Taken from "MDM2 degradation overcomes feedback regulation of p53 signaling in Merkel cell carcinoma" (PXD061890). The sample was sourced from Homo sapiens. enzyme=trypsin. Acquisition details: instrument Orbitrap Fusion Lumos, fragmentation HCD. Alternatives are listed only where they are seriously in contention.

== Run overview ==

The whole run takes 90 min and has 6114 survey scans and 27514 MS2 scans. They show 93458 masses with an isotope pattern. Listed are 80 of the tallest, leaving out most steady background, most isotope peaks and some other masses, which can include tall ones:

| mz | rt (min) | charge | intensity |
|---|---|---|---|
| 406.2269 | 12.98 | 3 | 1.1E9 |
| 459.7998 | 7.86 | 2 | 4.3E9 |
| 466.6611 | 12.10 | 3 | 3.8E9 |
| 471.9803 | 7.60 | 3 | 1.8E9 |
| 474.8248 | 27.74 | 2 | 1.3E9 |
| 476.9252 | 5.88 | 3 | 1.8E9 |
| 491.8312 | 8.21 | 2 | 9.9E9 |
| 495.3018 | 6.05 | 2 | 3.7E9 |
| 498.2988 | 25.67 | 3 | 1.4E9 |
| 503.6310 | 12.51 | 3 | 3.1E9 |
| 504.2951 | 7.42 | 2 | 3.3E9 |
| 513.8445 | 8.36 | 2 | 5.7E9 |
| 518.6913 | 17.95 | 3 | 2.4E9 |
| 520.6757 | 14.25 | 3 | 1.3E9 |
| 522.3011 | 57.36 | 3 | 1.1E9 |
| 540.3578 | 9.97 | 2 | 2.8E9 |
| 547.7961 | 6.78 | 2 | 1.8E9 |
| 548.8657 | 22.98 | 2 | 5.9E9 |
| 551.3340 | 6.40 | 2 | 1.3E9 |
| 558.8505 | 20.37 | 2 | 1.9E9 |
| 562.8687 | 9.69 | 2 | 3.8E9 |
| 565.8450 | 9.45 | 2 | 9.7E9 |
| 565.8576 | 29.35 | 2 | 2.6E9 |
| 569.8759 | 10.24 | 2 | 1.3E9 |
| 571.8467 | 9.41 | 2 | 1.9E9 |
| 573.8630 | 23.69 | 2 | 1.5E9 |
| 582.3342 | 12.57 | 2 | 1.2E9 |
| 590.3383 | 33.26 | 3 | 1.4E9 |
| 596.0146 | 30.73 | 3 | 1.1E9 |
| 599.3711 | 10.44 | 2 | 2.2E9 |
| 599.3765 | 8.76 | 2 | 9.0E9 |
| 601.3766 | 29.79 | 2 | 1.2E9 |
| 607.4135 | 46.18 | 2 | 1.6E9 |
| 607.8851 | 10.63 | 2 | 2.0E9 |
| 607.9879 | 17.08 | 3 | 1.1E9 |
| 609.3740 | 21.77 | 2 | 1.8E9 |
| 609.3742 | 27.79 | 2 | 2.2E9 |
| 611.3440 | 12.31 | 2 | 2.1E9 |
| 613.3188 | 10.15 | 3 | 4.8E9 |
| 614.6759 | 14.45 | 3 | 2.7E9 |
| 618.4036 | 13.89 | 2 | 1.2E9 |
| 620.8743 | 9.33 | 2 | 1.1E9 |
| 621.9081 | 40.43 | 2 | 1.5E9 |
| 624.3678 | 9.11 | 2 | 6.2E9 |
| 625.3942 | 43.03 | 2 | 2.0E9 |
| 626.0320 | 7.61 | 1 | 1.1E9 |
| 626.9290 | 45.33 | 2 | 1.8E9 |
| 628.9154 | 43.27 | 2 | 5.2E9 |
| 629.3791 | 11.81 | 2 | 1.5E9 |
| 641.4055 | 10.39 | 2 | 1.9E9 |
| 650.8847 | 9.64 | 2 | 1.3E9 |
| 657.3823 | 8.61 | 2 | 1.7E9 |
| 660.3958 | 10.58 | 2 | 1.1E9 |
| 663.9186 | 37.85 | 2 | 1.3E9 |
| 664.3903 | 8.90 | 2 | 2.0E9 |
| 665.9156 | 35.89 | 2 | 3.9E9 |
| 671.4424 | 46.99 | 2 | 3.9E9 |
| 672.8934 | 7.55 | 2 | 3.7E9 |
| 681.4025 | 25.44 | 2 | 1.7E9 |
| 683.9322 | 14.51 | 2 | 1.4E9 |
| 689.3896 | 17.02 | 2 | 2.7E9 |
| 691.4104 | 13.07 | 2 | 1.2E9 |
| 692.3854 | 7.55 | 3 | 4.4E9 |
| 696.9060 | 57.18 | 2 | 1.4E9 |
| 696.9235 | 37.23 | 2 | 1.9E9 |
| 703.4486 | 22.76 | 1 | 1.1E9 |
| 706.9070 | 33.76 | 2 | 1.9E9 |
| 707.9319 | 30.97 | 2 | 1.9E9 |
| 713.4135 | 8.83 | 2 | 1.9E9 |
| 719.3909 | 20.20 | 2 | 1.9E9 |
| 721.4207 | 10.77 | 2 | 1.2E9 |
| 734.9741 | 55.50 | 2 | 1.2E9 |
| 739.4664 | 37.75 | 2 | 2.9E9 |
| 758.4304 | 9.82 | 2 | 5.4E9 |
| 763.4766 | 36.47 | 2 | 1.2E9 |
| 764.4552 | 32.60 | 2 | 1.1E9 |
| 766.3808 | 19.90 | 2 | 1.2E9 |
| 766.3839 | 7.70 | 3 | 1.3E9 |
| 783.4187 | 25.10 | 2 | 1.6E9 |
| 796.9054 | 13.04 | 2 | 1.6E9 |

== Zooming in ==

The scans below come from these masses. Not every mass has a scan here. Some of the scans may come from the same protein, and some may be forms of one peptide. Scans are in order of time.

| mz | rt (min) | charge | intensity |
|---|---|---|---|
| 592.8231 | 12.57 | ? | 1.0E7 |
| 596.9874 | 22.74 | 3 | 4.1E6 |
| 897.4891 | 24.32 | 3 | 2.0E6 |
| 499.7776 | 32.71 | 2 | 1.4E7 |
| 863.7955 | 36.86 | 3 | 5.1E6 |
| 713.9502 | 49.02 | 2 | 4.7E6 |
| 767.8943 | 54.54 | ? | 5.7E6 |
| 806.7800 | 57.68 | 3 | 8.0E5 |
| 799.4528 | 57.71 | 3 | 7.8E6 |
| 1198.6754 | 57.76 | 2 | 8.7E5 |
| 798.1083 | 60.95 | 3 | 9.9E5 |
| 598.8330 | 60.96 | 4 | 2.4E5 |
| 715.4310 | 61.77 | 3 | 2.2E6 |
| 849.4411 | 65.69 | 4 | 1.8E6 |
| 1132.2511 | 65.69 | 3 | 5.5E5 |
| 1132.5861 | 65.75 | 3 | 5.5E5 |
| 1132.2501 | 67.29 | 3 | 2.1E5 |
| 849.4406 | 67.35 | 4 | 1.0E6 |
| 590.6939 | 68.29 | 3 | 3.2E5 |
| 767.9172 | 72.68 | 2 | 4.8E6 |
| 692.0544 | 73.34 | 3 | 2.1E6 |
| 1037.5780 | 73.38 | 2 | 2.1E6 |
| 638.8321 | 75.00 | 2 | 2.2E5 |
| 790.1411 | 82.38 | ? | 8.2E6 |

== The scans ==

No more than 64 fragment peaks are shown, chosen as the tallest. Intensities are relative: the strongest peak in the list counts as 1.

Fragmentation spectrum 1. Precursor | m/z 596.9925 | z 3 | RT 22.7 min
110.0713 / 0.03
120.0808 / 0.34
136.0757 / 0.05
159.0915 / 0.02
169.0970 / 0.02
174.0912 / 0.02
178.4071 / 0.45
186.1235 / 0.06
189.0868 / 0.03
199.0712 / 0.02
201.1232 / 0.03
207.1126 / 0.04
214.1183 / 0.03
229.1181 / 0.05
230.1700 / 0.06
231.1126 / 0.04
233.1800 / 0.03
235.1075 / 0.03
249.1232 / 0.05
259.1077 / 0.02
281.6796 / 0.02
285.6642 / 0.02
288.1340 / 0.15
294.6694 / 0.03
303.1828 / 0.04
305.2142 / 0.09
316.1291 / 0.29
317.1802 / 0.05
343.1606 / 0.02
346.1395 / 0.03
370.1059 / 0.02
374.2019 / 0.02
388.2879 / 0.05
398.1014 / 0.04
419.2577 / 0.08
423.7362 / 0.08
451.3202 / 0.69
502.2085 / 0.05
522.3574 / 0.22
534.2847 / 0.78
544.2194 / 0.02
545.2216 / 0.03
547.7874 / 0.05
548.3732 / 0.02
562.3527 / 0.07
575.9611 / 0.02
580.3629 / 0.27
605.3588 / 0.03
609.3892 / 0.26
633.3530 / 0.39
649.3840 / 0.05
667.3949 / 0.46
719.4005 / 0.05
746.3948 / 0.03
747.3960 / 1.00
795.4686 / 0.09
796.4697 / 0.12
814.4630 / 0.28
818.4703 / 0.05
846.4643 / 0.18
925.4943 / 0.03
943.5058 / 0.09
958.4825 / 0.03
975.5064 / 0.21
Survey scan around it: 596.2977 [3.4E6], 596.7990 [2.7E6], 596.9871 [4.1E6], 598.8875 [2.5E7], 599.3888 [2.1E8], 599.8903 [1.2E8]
Interpreted peaks:
  451.32 y1+ +K[TMTpro]
  580.36 y2+ +E
  667.39 y3+ +S
  814.46 y4+ +F
  943.51 y5+ +E
  419.26 b1+ +[TMTpro]-N
  534.28 b2+ +D
  633.35 b3+ +V
  747.40 b4+ +N
  846.46 b5+ +V
  975.51 b6+ +E
  562.35 y2-H2O+
  281.68 y2-H2O++
  649.38 y3-H2O+
  925.49 y5-H2O+
  958.48 b6-NH3+
  605.36 a3+
  719.40 a4+
  818.47 a5+
  186.12 internal-VN-CO
  201.12 internal-VE-CO
  207.11 internal-FS-CO
  214.12 internal-VN
  229.12 internal-VE
  235.11 internal-FS
  343.16 internal-NVE
  120.08 F immonium
  305.21 tag ion
Potential peptides:
1. [TMTpro]-NDVNVEFSEK[TMTpro]	0.99

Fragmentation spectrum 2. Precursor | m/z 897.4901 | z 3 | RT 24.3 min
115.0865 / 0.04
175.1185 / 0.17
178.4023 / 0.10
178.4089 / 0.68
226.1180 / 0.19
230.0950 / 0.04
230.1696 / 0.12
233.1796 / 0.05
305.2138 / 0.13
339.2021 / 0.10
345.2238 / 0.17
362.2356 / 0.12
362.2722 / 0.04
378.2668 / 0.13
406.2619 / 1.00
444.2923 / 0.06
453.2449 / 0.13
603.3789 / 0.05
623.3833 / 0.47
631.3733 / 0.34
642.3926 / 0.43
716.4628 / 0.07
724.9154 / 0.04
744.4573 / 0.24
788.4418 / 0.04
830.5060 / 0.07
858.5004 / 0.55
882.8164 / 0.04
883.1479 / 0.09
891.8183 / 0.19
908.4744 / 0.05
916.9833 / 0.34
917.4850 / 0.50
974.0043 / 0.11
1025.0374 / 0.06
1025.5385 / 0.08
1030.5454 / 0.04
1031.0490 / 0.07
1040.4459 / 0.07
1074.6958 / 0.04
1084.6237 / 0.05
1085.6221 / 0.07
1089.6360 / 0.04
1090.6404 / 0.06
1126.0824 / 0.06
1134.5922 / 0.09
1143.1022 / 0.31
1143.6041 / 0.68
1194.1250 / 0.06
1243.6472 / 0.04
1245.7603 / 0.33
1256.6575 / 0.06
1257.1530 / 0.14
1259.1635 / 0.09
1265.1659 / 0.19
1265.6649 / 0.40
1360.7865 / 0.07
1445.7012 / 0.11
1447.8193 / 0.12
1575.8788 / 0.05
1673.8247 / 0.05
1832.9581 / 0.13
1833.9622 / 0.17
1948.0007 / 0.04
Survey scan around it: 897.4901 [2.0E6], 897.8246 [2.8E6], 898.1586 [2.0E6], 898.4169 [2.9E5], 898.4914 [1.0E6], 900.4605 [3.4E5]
Interpreted peaks:
  175.12 y1+ +R
  345.22 y3+ +GI
  444.29 y4+ +V
  642.39 y6+ +PT
  1074.70 y7+ +K[TMTpro]
  1245.76 y9+ +GN
  623.38 y9++
  1360.79 y10+ +D
  1447.82 y11+ +S
  1575.88 y12+ +Q
  788.44 y12++
  1832.96 y14+ +PC[Carbamidomethyl]
  916.98 y14++
  974.00 y15++ +N
  1030.55 y16++ +L
  1143.10 y18++ +PQ
  406.26 b1+ +[TMTpro]-T
  631.37 b3+ +PQ
  744.46 b4+ +L
  858.50 b5+ +N
  1243.65 b8+ +PC[Carbamidomethyl]Q
  1445.70 b10+ +SD
  1025.04 b13++ +GNK[TMTpro]
  908.47 y14-NH3++
  1134.59 y18-NH3++
  378.27 a1+
  603.38 a3+
  716.46 a4+
  830.51 a5+
  891.82 prec-NH3+++
  226.12 internal-PQ
  339.20 internal-PQL
  453.24 internal-PQLN
  305.21 tag ion
  917.49 y14++ isotope
  1025.54 b13++ isotope
  1031.05 y16++ isotope
  1143.60 y18++ isotope
  1833.96 y14+ isotope
Potential peptides:
1. [TMTpro]-TPQLNPC[Carbamidomethyl]QSDGNK[TMTpro]PTVGIR	0.99

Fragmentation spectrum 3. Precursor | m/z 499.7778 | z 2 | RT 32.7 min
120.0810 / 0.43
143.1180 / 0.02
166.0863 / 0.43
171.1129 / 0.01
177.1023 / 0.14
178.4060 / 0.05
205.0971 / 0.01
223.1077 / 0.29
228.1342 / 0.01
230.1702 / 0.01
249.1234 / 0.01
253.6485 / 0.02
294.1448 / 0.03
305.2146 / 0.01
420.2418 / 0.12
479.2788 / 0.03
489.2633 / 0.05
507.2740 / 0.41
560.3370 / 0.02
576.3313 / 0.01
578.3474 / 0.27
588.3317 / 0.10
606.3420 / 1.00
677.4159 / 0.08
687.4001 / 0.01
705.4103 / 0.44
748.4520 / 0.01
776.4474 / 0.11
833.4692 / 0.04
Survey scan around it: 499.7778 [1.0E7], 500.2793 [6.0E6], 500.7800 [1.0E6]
Interpreted peaks:
  166.09 y1+ +F
  223.11 y2+ +G
  294.14 y3+ +A
  420.24 b1+ +[TMTpro]-D
  507.27 b2+ +S
  606.34 b3+ +V
  705.41 b4+ +V
  776.45 b5+ +A
  833.47 b6+ +G
  205.10 y2-H2O+
  489.26 b2-H2O+
  588.33 b3-H2O+
  687.40 b4-H2O+
  479.28 a2+
  578.35 a3+
  677.42 a4+
  748.45 a5+
  143.12 internal-VA-CO
  171.11 internal-VA
  228.13 internal-VAG
  120.08 F immonium
  305.21 tag ion
Potential peptides:
1. [TMTpro]-DSVVAGF	0.99

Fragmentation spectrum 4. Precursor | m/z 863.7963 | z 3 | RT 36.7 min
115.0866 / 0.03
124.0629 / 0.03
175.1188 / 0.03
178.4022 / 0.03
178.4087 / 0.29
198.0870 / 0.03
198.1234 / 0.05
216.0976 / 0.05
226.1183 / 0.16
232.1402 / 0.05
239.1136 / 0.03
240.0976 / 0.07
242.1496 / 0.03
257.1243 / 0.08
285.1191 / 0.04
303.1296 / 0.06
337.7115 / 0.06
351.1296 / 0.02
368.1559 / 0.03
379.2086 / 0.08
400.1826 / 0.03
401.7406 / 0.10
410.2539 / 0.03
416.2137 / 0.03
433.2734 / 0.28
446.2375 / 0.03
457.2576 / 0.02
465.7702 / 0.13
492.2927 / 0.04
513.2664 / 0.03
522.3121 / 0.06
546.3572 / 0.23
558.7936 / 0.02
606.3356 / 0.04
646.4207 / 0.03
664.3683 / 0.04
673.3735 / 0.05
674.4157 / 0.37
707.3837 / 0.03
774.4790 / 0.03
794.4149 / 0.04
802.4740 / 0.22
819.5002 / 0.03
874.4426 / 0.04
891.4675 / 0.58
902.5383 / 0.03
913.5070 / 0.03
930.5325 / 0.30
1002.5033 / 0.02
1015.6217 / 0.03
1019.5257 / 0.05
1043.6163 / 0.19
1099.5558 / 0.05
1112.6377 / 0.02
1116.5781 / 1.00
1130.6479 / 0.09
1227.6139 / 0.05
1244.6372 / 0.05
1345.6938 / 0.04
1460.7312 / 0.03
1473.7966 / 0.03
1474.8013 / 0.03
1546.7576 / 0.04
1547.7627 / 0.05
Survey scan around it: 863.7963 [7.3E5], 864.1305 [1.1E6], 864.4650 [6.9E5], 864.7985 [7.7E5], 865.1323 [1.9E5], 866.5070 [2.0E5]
Interpreted peaks:
  175.12 y1+ +R
  232.14 y2+ +G
  379.21 y3+ +F
  492.29 y4+ +I
  606.34 y5+ +N
  707.38 y6+ +T
  794.41 y7+ +S
  891.47 y8+ +P
  446.24 y8++
  1019.53 y9+ +Q
  1116.58 y10+ +P
  558.79 y10++
  1244.64 y11+ +Q
  1345.69 y12+ +T
  1546.76 y14+ +SN
  433.27 b1+ +[TMTpro]-Q
  546.36 b2+ +L
  674.42 b3+ +Q
  802.47 b4+ +Q
  930.53 b5+ +Q
  1043.62 b6+ +L
  1130.65 b7+ +S
  1473.80 b10+ +NTQ
  874.44 y8-NH3+
  1002.50 y9-NH3+
  1099.56 y10-NH3+
  1227.61 y11-NH3+
  913.51 b5-NH3+
  1112.64 b7-H2O+
  646.42 a3+
  774.48 a4+
  902.54 a5+
  1015.62 a6+
  198.09 internal-NT-H2O
  198.12 internal-QP-CO
  216.10 internal-NT
  226.12 internal-QP
  242.15 internal-LQ
  257.12 internal-QQ
  285.12 internal-SNT-H2O
  303.13 internal-SNT
  400.18 internal-PSTN
  416.21 internal-LSNT
  513.27 internal-PSTNI
  1474.80 b10+ isotope
  1547.76 y14+ isotope
Potential peptides:
1. [TMTpro]-QLQQQLSNTQPQPSTNIFGR	0.99

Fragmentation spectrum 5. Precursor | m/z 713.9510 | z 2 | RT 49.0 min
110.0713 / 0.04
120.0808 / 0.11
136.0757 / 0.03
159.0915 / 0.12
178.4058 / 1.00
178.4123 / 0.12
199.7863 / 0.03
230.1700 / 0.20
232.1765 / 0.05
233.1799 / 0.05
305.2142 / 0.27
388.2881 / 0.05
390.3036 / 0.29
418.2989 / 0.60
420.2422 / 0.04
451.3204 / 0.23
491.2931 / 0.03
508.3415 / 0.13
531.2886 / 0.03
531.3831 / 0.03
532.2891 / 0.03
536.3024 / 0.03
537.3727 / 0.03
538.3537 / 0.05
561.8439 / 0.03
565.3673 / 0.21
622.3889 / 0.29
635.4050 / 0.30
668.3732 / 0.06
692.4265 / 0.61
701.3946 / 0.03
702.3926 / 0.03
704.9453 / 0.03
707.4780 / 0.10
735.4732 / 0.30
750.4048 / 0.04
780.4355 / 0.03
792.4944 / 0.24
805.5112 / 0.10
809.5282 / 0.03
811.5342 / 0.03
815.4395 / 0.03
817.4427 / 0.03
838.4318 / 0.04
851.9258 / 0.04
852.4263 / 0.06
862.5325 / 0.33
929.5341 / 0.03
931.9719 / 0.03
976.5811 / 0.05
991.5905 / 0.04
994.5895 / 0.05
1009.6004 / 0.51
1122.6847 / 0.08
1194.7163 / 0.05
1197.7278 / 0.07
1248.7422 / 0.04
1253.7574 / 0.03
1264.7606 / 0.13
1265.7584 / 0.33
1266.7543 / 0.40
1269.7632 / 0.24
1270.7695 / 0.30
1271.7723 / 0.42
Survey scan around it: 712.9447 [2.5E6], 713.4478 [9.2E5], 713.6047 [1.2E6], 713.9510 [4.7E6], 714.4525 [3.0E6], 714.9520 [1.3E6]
Interpreted peaks:
  451.32 y1+ +K[TMTpro]
  538.35 y2+ +S
  635.41 y3+ +P
  692.43 y4+ +G
  805.51 y5+ +L
  862.53 y6+ +G
  1009.60 y7+ +F
  418.30 b1+ +[TMTpro]-I
  565.37 b2+ +F
  622.39 b3+ +G
  735.47 b4+ +L
  792.49 b5+ +G
  976.58 b7+ +PS
  991.59 y7-H2O+
  390.30 a1+
  537.37 a2+
  707.48 a4+
  704.95 prec-H2O++
  120.08 F immonium
  305.21 tag ion
Potential peptides:
1. [TMTpro]-IFGLGPSK[TMTpro]	0.99

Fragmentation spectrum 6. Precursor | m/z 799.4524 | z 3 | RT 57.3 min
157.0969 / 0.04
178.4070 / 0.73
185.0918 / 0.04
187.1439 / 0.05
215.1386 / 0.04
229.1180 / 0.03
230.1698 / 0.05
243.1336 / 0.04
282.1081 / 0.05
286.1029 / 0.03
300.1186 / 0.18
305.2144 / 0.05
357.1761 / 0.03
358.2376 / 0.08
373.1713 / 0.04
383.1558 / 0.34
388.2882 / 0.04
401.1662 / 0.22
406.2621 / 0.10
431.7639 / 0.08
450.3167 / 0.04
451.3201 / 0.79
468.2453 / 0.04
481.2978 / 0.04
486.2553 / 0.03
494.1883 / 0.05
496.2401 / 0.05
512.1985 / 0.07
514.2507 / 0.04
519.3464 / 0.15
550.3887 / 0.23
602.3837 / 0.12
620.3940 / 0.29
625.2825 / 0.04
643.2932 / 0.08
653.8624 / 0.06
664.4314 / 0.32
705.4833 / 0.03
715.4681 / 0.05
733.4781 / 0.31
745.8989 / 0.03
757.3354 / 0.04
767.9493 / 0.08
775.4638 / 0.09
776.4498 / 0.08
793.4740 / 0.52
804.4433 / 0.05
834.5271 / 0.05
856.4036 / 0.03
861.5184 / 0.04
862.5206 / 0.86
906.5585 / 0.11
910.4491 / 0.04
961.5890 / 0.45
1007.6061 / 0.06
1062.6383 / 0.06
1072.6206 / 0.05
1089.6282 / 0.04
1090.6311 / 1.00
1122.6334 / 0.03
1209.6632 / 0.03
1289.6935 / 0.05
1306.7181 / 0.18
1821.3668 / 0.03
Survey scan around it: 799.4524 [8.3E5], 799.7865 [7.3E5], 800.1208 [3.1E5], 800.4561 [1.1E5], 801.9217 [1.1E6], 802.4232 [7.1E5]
Interpreted peaks:
  451.32 y1+ +K[TMTpro]
  550.39 y2+ +V
  664.43 y3+ +N
  793.47 y4+ +E
  906.56 y5+ +I
  1007.61 y6+ +T
  1122.63 y7+ +D
  1209.66 y8+ +S
  1306.72 y9+ +P
  653.86 y9++
  406.26 b1+ +[TMTpro]-T
  519.35 b2+ +I
  620.39 b3+ +T
  733.48 b4+ +L
  862.52 b5+ +E
  961.59 b6+ +V
  1090.63 b7+ +E
  775.46 y4-H2O+
  776.45 y4-NH3+
  1289.69 y9-NH3+
  602.38 b3-H2O+
  715.47 b4-H2O+
  1072.62 b7-H2O+
  705.48 a4+
  834.53 a5+
  1062.64 a7+
  157.10 internal-PS-CO
  185.09 internal-PS
  187.14 internal-IT-CO
  215.14 internal-IT
  229.12 internal-EV
  243.13 internal-LE
  282.11 internal-PSD-H2O
  300.12 internal-PSD
  357.18 internal-IEN
  401.17 internal-PSDT
  514.25 internal-PSDTI
  643.29 internal-PSDTIE
  305.21 tag ion
Potential peptides:
1. [TMTpro]-TITLEVEPSDTIENVK[TMTpro]	0.99

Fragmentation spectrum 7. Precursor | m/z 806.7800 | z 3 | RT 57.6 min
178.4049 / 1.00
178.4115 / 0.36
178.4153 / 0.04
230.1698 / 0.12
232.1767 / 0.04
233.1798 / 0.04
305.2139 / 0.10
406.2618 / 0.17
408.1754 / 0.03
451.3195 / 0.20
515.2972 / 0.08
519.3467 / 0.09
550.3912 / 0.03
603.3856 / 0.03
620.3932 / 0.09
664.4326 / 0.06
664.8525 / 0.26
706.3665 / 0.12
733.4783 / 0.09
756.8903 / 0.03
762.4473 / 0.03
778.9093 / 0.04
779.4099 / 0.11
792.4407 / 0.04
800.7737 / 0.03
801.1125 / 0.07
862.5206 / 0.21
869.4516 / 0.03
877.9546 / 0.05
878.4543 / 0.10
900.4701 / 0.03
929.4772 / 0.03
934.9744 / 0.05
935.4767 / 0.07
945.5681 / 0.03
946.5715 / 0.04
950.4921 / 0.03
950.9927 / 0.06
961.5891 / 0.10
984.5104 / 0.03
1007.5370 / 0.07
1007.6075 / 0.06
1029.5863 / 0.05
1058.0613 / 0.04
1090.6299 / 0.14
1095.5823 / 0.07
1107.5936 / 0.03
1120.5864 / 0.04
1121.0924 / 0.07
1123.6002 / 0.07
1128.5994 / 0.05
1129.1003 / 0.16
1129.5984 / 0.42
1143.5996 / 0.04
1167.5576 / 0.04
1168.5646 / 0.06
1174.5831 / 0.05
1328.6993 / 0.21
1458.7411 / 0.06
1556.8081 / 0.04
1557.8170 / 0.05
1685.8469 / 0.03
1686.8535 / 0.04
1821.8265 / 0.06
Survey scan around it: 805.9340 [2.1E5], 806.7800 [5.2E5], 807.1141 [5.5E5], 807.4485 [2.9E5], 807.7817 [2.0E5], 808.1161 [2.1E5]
Relative to scan 6, this peptide measures about 21.98 Da heavier. Recurring here: scan 6's b4+, b5+, b6+, b7+, y1+, y2+, y3+ and y6+. Moved by the same mass, divided by the ion's charge: scan 6's y9+ to 1328.70, y9++ to 664.85.
Interpreted peaks:
  451.32 y1+ +K[TMTpro]
  550.39 y2+ +V
  664.43 y3+ +N
  1007.61 y6+ +TIE
  1328.70 y9+ +PSD[Cation:Na]
  664.85 y9++
  1556.81 y11+ +VE
  778.91 y11++
  1685.85 y12+ +E
  950.49 y14++ +TL
  406.26 b1+ +[TMTpro]-T
  519.35 b2+ +I
  620.39 b3+ +T
  733.48 b4+ +L
  862.52 b5+ +E
  961.59 b6+ +V
  1090.63 b7+ +E
  800.77 prec-H2O+++
  305.21 tag ion
  801.11 prec-H2O+++ isotope
  950.99 y14++ isotope
  1557.82 y11+ isotope
  1686.85 y12+ isotope
Potential peptides:
1. [TMTpro]-TITLEVEPSDTIENVK[TMTpro], carrying a sodium ion in place of a proton (+21.982 Da) at an undetermined site	0.90

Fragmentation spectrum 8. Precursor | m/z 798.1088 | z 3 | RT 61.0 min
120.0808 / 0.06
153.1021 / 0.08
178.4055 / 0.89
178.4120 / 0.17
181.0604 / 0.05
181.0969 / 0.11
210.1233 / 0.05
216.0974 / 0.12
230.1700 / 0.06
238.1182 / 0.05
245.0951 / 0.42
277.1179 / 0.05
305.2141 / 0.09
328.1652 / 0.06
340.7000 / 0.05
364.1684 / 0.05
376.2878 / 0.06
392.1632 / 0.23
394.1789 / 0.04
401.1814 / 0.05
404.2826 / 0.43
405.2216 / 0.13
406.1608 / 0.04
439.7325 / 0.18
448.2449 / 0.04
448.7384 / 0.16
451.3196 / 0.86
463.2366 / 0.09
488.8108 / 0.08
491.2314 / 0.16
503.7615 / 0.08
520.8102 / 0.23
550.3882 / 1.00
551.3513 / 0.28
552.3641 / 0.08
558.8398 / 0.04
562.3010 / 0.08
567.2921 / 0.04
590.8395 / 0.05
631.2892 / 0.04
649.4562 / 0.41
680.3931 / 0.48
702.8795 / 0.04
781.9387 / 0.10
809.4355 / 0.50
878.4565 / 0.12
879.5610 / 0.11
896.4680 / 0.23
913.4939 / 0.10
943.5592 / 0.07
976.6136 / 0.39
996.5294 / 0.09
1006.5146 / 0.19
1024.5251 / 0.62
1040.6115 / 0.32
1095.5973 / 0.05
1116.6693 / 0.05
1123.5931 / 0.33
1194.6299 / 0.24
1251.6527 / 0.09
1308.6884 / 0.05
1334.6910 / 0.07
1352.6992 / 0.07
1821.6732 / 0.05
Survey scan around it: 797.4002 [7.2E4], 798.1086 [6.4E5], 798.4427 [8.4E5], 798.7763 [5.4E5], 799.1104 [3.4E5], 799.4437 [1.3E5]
Interpreted peaks:
  451.32 y1+ +K[TMTpro]
  550.39 y2+ +V
  649.46 y3+ +V
  943.56 y5+ +M[Oxidation]F
  1040.61 y6+ +P
  520.81 y6++
  404.28 b1+ +[TMTpro]-V
  551.35 b2+ +F
  680.39 b3+ +E
  809.44 b4+ +E
  896.47 b5+ +S
  1024.53 b6+ +Q
  1123.59 b7+ +V
  1194.63 b8+ +A
  1251.65 b9+ +G
  1352.70 b10+ +T
  879.56 y5-CH4SO+
  976.61 y6-CH4SO+
  488.81 y6-CH4SO++
  590.84 y8-H2O++
  878.46 b5-H2O+
  1006.51 b6-H2O+
  1334.69 b10-H2O+
  376.29 a1+
  996.53 a6+
  1095.60 a7+
  216.10 internal-SQ
  245.10 internal-PM[Oxidation]
  277.12 internal-FE
  392.16 internal-PM[Oxidation]F
  394.18 internal-M[Oxidation]FV
  406.16 internal-FEE
  491.23 internal-PM[Oxidation]FV
  120.08 F immonium
  305.21 tag ion
Potential peptides:
1. [TMTpro]-VFEESQVAGTPM[Oxidation]FVVK[TMTpro]	0.99

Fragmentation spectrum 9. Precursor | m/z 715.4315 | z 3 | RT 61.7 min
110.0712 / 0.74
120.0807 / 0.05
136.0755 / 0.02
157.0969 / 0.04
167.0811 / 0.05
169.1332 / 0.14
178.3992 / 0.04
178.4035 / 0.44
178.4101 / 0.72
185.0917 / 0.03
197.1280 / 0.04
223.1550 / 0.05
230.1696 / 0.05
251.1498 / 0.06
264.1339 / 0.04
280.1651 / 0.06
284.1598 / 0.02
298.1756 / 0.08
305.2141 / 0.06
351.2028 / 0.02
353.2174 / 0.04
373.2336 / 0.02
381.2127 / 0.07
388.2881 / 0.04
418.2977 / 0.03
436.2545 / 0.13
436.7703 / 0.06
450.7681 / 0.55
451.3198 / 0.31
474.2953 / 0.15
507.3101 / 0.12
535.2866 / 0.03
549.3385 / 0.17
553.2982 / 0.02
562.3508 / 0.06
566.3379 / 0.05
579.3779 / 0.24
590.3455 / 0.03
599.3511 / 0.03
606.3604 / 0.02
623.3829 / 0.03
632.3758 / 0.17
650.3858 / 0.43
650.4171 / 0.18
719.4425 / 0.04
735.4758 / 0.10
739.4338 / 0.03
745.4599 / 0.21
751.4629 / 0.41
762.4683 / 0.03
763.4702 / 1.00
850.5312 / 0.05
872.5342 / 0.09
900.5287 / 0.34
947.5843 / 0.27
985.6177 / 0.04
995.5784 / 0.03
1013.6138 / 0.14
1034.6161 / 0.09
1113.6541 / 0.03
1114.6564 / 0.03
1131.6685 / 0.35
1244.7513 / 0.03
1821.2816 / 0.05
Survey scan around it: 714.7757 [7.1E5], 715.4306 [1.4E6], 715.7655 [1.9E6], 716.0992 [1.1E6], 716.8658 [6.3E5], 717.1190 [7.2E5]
Interpreted peaks:
  451.32 y1+ +K[TMTpro]
  579.38 y2+ +Q
  650.42 y3+ +A
  751.46 y4+ +T
  850.53 y5+ +V
  947.58 y6+ +P
  474.30 y6++
  1034.62 y7+ +S
  1131.67 y8+ +P
  566.34 y8++
  1244.75 y9+ +L
  436.25 b1+ +[TMTpro]-M
  549.34 b2+ +I
  650.39 b3+ +T
  763.47 b4+ +I
  900.53 b5+ +H
  450.77 b5++
  1013.61 b6+ +L
  507.31 b6++
  599.35 b8++ +PS
  562.35 y2-NH3+
  1113.65 y8-H2O+
  739.43 y11-NH3++
  632.38 b3-H2O+
  745.46 b4-H2O+
  590.35 b8-H2O++
  735.48 a4+
  872.53 a5+
  985.62 a6+
  157.10 internal-PS-CO
  167.08 internal-PS-H2O
  169.13 internal-PV-CO
  185.09 internal-PS
  197.13 internal-PV
  223.16 internal-IH-CO
  251.15 internal-IH
  280.17 internal-LPS-H2O
  284.16 internal-SPV
  298.18 internal-LPS
  381.21 internal-PSPV
  553.30 internal-PSPVTA
  110.07 H immonium
  305.21 tag ion
  1114.66 y8-H2O+ isotope
Potential peptides:
1. [TMTpro]-MITIHLPSPVTAQK[TMTpro]	0.99

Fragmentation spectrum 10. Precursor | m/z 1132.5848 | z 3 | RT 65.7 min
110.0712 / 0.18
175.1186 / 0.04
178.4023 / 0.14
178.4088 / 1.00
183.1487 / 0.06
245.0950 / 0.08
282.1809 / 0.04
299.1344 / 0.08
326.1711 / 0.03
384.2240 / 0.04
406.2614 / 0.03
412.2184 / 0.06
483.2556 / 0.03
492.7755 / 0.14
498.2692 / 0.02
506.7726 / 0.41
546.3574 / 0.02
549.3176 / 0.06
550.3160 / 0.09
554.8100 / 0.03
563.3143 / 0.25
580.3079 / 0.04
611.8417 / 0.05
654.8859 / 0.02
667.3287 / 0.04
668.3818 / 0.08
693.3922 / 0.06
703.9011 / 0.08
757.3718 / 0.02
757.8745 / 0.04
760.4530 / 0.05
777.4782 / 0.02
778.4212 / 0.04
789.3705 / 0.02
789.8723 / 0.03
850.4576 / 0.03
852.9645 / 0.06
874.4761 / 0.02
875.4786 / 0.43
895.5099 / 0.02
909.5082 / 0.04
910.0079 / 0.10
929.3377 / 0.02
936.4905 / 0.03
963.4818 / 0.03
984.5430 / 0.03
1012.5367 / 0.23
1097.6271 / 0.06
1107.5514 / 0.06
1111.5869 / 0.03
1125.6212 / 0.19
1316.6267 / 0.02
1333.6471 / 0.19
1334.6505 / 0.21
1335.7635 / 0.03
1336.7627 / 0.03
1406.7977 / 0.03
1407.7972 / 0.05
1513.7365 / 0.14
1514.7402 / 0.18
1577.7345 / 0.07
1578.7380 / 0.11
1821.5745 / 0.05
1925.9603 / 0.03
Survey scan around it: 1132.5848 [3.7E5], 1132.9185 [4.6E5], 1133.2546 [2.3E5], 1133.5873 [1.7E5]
Interpreted peaks:
  175.12 y1+ +R
  778.42 y6+
  936.49 y8+ +SA
  1107.55 y10+ +GN
  1333.65 y12+ +PE
  667.33 y12++
  1577.73 y14+ +PM[Oxidation]
  789.37 y14++
  406.26 b1+ +[TMTpro]-T
  550.32 b3+ +GS
  760.45 b5+ +PL
  875.48 b6+ +D
  1012.54 b7+ +H
  506.77 b7++
  1125.62 b8+ +L
  563.31 b8++
  611.84 b9++ +P
  1335.76 b10+ +I
  668.38 b10++
  1406.80 b11+ +A
  703.90 b11++
  852.96 b14++ +PSN
  909.51 b15++ +L
  1316.63 y12-NH3+
  1513.74 y14-CH4SO+
  757.37 y14-CH4SO++
  984.54 a7+
  1097.63 a8+
  245.10 internal-PM[Oxidation]
  282.18 internal-PIA
  299.13 internal-PSN
  326.17 internal-PLD
  412.22 internal-PSNL
  580.31 internal-PIAPSN
  110.07 H immonium
  757.87 y14-CH4SO++ isotope
  789.87 y14++ isotope
  910.01 b15++ isotope
  1334.65 y12+ isotope
  1336.76 b10+ isotope
  1407.80 b11+ isotope
  1514.74 y14-CH4SO+ isotope
  1578.74 y14+ isotope
Potential peptides:
1. [TMTpro]-TGSPLDHLPIAPSNLPM[Oxidation]PEGNSAFTQQVR at M+1	0.98

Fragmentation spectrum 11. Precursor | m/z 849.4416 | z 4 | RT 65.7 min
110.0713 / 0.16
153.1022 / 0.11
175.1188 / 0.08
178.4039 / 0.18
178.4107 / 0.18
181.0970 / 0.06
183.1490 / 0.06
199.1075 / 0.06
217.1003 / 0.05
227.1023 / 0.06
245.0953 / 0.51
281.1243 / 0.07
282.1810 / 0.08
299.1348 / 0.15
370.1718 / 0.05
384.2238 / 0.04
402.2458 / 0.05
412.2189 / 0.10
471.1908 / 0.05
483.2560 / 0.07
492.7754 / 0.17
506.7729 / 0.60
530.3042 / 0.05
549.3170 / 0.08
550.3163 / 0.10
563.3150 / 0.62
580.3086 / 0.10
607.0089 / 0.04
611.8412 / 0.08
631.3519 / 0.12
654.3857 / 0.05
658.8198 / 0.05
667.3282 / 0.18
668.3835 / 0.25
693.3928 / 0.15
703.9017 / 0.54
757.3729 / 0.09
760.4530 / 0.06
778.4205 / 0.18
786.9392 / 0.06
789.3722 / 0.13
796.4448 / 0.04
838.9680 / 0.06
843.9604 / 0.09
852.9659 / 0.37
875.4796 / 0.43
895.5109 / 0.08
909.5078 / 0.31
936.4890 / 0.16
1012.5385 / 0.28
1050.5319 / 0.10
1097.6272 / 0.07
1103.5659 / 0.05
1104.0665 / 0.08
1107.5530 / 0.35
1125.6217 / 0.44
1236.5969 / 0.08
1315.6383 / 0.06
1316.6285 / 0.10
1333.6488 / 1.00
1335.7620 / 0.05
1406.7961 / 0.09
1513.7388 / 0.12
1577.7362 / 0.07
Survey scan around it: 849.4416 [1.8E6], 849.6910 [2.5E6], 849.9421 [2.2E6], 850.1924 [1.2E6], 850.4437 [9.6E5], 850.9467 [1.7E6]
Interpreted peaks:
  175.12 y1+ +R
  402.25 y3+ +QV
  530.30 y4+ +Q
  631.35 y5+ +T
  778.42 y6+ +F
  936.49 y8+ +SA
  1050.53 y9+ +N
  1107.55 y10+ +G
  1236.60 y11+ +E
  1333.65 y12+ +P
  667.33 y12++
  1577.74 y14+ +PM[Oxidation]
  789.37 y14++
  550.32 b3+ +[TMTpro]-TGS
  760.45 b5+ +PL
  875.48 b6+ +D
  1012.54 b7+ +H
  506.77 b7++
  1125.62 b8+ +L
  563.32 b8++
  611.84 b9++ +P
  1335.76 b10+ +I
  668.38 b10++
  1406.80 b11+ +A
  703.90 b11++
  852.97 b14++ +PSN
  909.51 b15++ +L
  1315.64 y12-H2O+
  1316.63 y12-NH3+
  658.82 y12-NH3++
  1513.74 y14-CH4SO+
  757.37 y14-CH4SO++
  786.94 b13-H2O++
  843.96 b14-H2O++
  1097.63 a8+
  199.11 internal-PE-CO
  217.10 internal-PM[Oxidation]-CO
  227.10 internal-PE
  245.10 internal-PM[Oxidation]
  281.12 internal-PSN-H2O
  282.18 internal-PIA
  299.13 internal-PSN
  370.17 internal-APSN
  412.22 internal-PSNL
  471.19 internal-PM[Oxidation]PE
  580.31 internal-PIAPSN
  110.07 H immonium
Potential peptides:
1. [TMTpro]-TGSPLDHLPIAPSNLPM[Oxidation]PEGNSAFTQQVR	0.99

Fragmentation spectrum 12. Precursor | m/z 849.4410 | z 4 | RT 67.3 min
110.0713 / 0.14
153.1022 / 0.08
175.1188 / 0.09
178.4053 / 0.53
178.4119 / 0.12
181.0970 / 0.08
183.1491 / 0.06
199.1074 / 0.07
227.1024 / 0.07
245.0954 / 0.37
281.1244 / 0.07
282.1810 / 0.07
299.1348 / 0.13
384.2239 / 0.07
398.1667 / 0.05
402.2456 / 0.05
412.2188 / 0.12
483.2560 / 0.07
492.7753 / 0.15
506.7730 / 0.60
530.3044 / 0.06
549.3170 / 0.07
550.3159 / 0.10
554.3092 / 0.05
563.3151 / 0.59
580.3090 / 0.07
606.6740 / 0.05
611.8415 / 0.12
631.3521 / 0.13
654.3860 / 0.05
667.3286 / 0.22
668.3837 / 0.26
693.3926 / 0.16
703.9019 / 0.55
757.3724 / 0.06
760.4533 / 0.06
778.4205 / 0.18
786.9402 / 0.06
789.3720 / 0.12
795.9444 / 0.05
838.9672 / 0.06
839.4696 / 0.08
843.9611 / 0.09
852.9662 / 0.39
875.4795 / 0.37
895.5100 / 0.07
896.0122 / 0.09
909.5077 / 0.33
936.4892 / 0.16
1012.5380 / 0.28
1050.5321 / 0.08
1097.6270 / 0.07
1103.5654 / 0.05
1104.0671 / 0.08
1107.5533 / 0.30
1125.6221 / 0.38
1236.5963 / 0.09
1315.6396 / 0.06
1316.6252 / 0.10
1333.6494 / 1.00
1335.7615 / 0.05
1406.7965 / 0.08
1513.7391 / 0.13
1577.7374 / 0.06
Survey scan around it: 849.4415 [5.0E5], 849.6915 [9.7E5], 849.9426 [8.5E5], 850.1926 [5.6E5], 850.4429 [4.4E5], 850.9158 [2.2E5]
The same precursor as scan 11, but 2 min later. Recurring here: scan 11's y8+, y9+, y10+, y11+, y12+, y12++, y14+ and y14++.
Interpreted peaks:
  175.12 y1+ +R
  402.25 y3+ +QV
  530.30 y4+ +Q
  631.35 y5+ +T
  778.42 y6+ +F
  936.49 y8+ +SA
  1050.53 y9+ +N
  1107.55 y10+ +G
  1236.60 y11+ +E
  1333.65 y12+ +P
  667.33 y12++
  1577.74 y14+ +PM[Oxidation]
  789.37 y14++
  550.32 b3+ +[TMTpro]-TGS
  760.45 b5+ +PL
  875.48 b6+ +D
  1012.54 b7+ +H
  506.77 b7++
  1125.62 b8+ +L
  563.32 b8++
  611.84 b9++ +P
  1335.76 b10+ +I
  668.38 b10++
  1406.80 b11+ +A
  703.90 b11++
  795.94 b13++ +PS
  852.97 b14++ +N
  909.51 b15++ +L
  1315.64 y12-H2O+
  1316.63 y12-NH3+
  1513.74 y14-CH4SO+
  757.37 y14-CH4SO++
  554.31 b8-H2O++
  786.94 b13-H2O++
  843.96 b14-H2O++
  1097.63 a8+
  199.11 internal-PE-CO
  227.10 internal-PE
  245.10 internal-PM[Oxidation]
  281.12 internal-PSN-H2O
  282.18 internal-PIA
  299.13 internal-PSN
  398.17 internal-PEGN
  412.22 internal-PSNL
  580.31 internal-PIAPSN
  110.07 H immonium
Potential peptides:
1. [TMTpro]-TGSPLDHLPIAPSNLPM[Oxidation]PEGNSAFTQQVR	0.99

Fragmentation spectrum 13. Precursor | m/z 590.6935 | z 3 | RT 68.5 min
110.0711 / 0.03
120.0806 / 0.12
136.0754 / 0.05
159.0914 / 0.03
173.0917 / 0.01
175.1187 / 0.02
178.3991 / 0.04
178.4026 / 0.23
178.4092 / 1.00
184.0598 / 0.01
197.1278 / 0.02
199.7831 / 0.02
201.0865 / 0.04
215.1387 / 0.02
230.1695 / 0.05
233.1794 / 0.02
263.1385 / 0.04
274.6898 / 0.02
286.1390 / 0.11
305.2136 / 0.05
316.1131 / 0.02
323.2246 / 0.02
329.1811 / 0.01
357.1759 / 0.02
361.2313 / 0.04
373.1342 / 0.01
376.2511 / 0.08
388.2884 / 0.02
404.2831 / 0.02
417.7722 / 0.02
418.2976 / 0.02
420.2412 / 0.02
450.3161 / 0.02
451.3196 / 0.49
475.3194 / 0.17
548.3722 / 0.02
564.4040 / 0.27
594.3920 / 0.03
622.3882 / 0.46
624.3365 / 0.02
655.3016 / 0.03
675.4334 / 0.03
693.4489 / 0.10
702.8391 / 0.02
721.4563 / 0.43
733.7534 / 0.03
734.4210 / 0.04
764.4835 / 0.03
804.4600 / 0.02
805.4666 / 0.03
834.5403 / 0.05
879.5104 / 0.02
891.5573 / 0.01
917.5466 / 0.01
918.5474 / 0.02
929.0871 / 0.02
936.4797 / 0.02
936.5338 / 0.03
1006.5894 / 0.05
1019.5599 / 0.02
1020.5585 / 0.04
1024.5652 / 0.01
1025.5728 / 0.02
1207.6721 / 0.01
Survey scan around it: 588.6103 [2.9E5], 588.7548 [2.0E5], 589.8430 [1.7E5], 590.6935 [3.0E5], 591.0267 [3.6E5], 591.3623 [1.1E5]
Interpreted peaks:
  451.32 y1+ +K[TMTpro]
  564.40 y2+ +L
  693.45 y3+ +E
  764.48 y4+ +A
  879.51 y5+ +D
  936.53 y6+ +G
  376.25 b1+ +[TMTpro]-A
  475.32 b2+ +V
  622.39 b3+ +F
  721.46 b4+ +V
  834.54 b5+ +L
  891.56 b6+ +G
  1006.59 b7+ +D
  675.43 y3-H2O+
  594.39 a3+
  173.09 internal-AE-CO
  201.09 internal-AE
  286.14 internal-LGD
  316.11 internal-DAE
  357.18 internal-LGDA
  373.13 internal-GDAE
  120.08 F immonium
  305.21 tag ion
Potential peptides:
1. [TMTpro]-AVFVLGDAELK[TMTpro]	0.99

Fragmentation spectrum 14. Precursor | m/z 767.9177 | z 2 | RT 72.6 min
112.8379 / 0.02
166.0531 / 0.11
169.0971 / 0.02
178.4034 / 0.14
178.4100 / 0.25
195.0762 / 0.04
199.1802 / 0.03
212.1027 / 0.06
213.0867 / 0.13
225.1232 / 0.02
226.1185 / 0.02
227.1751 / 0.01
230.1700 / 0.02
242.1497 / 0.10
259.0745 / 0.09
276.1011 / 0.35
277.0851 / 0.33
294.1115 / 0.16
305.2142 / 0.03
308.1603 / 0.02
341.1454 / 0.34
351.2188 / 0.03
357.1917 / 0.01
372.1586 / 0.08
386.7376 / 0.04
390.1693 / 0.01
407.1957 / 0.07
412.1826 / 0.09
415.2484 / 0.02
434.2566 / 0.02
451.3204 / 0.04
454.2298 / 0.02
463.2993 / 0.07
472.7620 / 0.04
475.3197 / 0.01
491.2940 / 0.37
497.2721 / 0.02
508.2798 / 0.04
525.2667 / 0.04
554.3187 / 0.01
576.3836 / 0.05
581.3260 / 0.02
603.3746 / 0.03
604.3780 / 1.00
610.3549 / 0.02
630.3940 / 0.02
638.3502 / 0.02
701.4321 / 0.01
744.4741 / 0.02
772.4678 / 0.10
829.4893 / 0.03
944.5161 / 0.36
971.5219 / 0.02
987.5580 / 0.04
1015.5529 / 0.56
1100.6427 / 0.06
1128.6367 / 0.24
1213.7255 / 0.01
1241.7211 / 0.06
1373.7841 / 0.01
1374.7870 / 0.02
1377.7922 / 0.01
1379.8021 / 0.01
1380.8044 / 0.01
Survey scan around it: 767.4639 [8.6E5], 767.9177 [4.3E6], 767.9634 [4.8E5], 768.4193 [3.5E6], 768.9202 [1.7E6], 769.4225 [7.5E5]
Interpreted peaks:
  166.05 y1+ +M[Oxidation]
  294.11 y2+ +Q
  407.20 y3+ +L
  491.29 b1+ +[TMTpro]-W
  604.38 b2+ +L
  701.43 b3+ +P
  772.47 b4+ +A
  829.49 b5+ +G
  944.52 b6+ +D
  1015.55 b7+ +A
  1128.64 b8+ +L
  1241.72 b9+ +L
  276.10 y2-H2O+
  277.09 y2-NH3+
  390.17 y3-NH3+
  463.30 a1+
  576.38 a2+
  744.47 a4+
  987.56 a7+
  1100.64 a8+
  1213.73 a9+
  169.10 internal-PA
  199.18 internal-LL-CO
  226.12 internal-PAG
  227.18 internal-LL
  242.15 internal-LQ
  341.15 internal-PAGD
  412.18 internal-PAGDA
  525.27 internal-PAGDAL
  305.21 tag ion
Potential peptides:
1. [TMTpro]-WLPAGDALLQM[Oxidation]	0.99

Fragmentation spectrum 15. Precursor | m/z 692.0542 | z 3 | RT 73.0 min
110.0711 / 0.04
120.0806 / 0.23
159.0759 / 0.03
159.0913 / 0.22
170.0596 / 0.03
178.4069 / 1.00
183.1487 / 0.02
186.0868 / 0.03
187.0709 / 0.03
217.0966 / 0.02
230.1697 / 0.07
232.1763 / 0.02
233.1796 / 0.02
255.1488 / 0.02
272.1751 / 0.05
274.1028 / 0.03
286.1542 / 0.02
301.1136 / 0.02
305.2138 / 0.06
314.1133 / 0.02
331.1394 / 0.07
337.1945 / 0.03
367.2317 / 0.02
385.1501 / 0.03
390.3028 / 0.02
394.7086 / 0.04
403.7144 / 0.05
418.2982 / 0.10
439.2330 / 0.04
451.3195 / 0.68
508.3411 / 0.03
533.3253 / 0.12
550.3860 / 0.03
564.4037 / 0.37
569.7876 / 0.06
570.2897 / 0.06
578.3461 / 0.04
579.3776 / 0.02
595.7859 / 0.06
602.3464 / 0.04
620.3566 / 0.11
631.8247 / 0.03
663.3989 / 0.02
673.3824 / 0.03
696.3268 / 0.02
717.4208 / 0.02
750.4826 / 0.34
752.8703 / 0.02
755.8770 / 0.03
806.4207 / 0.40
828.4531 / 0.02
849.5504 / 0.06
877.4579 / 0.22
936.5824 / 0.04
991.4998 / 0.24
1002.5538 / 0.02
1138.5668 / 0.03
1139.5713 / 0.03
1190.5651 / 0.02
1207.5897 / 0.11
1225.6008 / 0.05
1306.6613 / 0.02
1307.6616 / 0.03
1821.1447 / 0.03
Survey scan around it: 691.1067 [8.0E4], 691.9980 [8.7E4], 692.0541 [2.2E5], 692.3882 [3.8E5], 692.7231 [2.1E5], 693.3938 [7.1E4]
Interpreted peaks:
  451.32 y1+ +K[TMTpro]
  564.40 y2+ +I
  750.48 y3+ +W
  849.55 y4+ +V
  936.58 y5+ +S
  418.30 b1+ +[TMTpro]-L
  533.33 b2+ +D
  620.36 b3+ +S
  806.42 b5+ +AD
  877.46 b6+ +A
  991.50 b7+ +N
  1138.57 b8+ +F
  1225.60 b9+ +S
  367.23 y3-NH3++
  602.35 b3-H2O+
  673.38 b4-H2O+
  1207.59 b9-H2O+
  1306.66 b10-H2O+
  390.30 a1+
  159.08 internal-SA
  186.09 internal-AN
  187.07 internal-AD
  274.10 internal-DSA
  286.15 internal-VW
  301.11 internal-DAN
  120.08 F immonium
  159.09 W immonium
  305.21 tag ion
  1139.57 b8+ isotope
  1307.66 b10-H2O+ isotope
Potential peptides:
1. [TMTpro]-LDSADANFSVWIK[TMTpro]	0.99

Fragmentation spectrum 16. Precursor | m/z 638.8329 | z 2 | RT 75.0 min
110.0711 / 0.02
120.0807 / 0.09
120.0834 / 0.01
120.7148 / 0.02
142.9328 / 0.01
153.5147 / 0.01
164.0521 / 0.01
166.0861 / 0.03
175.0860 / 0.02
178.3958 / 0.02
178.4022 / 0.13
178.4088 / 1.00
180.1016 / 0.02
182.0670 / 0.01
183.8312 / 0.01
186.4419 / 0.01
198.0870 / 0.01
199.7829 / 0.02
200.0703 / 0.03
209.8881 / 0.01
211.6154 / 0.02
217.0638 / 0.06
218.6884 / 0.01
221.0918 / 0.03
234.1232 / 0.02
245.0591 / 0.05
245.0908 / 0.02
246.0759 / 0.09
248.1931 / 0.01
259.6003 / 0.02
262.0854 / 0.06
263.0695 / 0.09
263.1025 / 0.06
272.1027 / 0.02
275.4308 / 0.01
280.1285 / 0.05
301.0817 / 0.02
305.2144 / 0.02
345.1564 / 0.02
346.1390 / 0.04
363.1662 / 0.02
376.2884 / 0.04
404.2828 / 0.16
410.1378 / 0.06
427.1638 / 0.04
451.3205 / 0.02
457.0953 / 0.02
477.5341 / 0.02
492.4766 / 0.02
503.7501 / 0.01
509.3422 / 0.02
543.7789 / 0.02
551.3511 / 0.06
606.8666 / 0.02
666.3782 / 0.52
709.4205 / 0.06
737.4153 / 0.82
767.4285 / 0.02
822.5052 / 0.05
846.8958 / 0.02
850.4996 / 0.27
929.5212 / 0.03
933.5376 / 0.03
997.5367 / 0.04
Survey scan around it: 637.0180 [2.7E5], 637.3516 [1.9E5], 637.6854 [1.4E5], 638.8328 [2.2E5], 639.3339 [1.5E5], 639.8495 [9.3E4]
Interpreted peaks:
  166.09 y1+ +F
  280.13 y2+ +N
  427.16 y3+ +M[Oxidation]
  404.28 b1+ +[TMTpro]-V
  551.35 b2+ +F
  666.38 b3+ +D
  737.42 b4+ +A
  850.50 b5+ +I
  997.54 b6+ +M[Oxidation]
  263.10 y2-NH3+
  363.17 y3-CH4SO+
  410.14 y3-NH3+
  933.54 b6-CH4SO+
  376.29 a1+
  709.42 a4+
  822.51 a5+
  262.09 internal-M[Oxidation]N
  120.08 F immonium
  305.21 tag ion
Potential peptides:
1. [TMTpro]-VFDAIM[Oxidation]NF	0.99

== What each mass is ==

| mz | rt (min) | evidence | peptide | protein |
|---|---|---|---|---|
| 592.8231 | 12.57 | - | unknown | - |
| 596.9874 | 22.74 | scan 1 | [TMTpro]-NDVNVEFSEK[TMTpro] | SUGT1 |
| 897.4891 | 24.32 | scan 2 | [TMTpro]-TPQLNPC[Carbamidomethyl]QSDGNK[TMTpro]PTVGIR | MED12 |
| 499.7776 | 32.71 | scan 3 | [TMTpro]-DSVVAGF | EEF2 |
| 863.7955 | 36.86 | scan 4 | [TMTpro]-QLQQQLSNTQPQPSTNIFGR | MED12 |
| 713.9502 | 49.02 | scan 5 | [TMTpro]-IFGLGPSK[TMTpro] | MED12 |
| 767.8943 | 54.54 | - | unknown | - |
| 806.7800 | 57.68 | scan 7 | [TMTpro]-TITLEVEPSDTIENVK[TMTpro] with a sodium ion in place of a proton (+21.982 Da); the site is not settled | UBA52 (or a close relative) |
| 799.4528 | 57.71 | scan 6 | [TMTpro]-TITLEVEPSDTIENVK[TMTpro] | UBA52 (or a close relative) |
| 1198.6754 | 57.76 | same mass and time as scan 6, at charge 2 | [TMTpro]-TITLEVEPSDTIENVK[TMTpro] | UBA52 (or a close relative) |
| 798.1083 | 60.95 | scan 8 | [TMTpro]-VFEESQVAGTPM[Oxidation]FVVK[TMTpro] | EEF2 |
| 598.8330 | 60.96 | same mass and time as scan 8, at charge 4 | [TMTpro]-VFEESQVAGTPM[Oxidation]FVVK[TMTpro] | EEF2 |
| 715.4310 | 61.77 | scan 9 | [TMTpro]-MITIHLPSPVTAQK[TMTpro] | EEF2 |
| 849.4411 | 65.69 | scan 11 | [TMTpro]-TGSPLDHLPIAPSNLPM[Oxidation]PEGNSAFTQQVR | MED12 |
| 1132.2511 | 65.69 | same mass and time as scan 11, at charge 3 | [TMTpro]-TGSPLDHLPIAPSNLPM[Oxidation]PEGNSAFTQQVR | MED12 |
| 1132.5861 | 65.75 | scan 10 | [TMTpro]-TGSPLDHLPIAPSNLPM[Oxidation]PEGNSAFTQQVR at M+1 | MED12 |
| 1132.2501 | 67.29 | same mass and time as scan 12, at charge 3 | [TMTpro]-TGSPLDHLPIAPSNLPM[Oxidation]PEGNSAFTQQVR | MED12 |
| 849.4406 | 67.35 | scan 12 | [TMTpro]-TGSPLDHLPIAPSNLPM[Oxidation]PEGNSAFTQQVR | MED12 |
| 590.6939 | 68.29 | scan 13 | [TMTpro]-AVFVLGDAELK[TMTpro] | MED12 |
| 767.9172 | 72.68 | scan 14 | [TMTpro]-WLPAGDALLQM[Oxidation] | EEF2 |
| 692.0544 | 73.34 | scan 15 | [TMTpro]-LDSADANFSVWIK[TMTpro] | a variant or close relative of SUGT1 |
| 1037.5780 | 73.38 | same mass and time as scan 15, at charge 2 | [TMTpro]-LDSADANFSVWIK[TMTpro] | a variant or close relative of SUGT1 |
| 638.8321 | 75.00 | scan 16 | [TMTpro]-VFDAIM[Oxidation]NF | EEF2 |
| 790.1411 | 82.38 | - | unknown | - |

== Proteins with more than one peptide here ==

- Scans 1 and 15: 2 peptides of Protein SGT1 homolog (SUGT1, Q9Y2Z0) or of its close relatives.
- Scans 2, 4, 5, 10, 11, 12 and 13: 5 peptides of Mediator of RNA polymerase II transcription subunit 12 (MED12, Q93074). These scans cover residues 390-418, 484-491, 1182-1200, 1226-1236 and 2157-2176 of its 2177 residues.
- Scans 3, 8, 9, 14 and 16: 5 peptides of Elongation factor 2 (EEF2, P13639). These scans cover residues 300-307, 343-366, 677-683 and 770-785 of its 858 residues.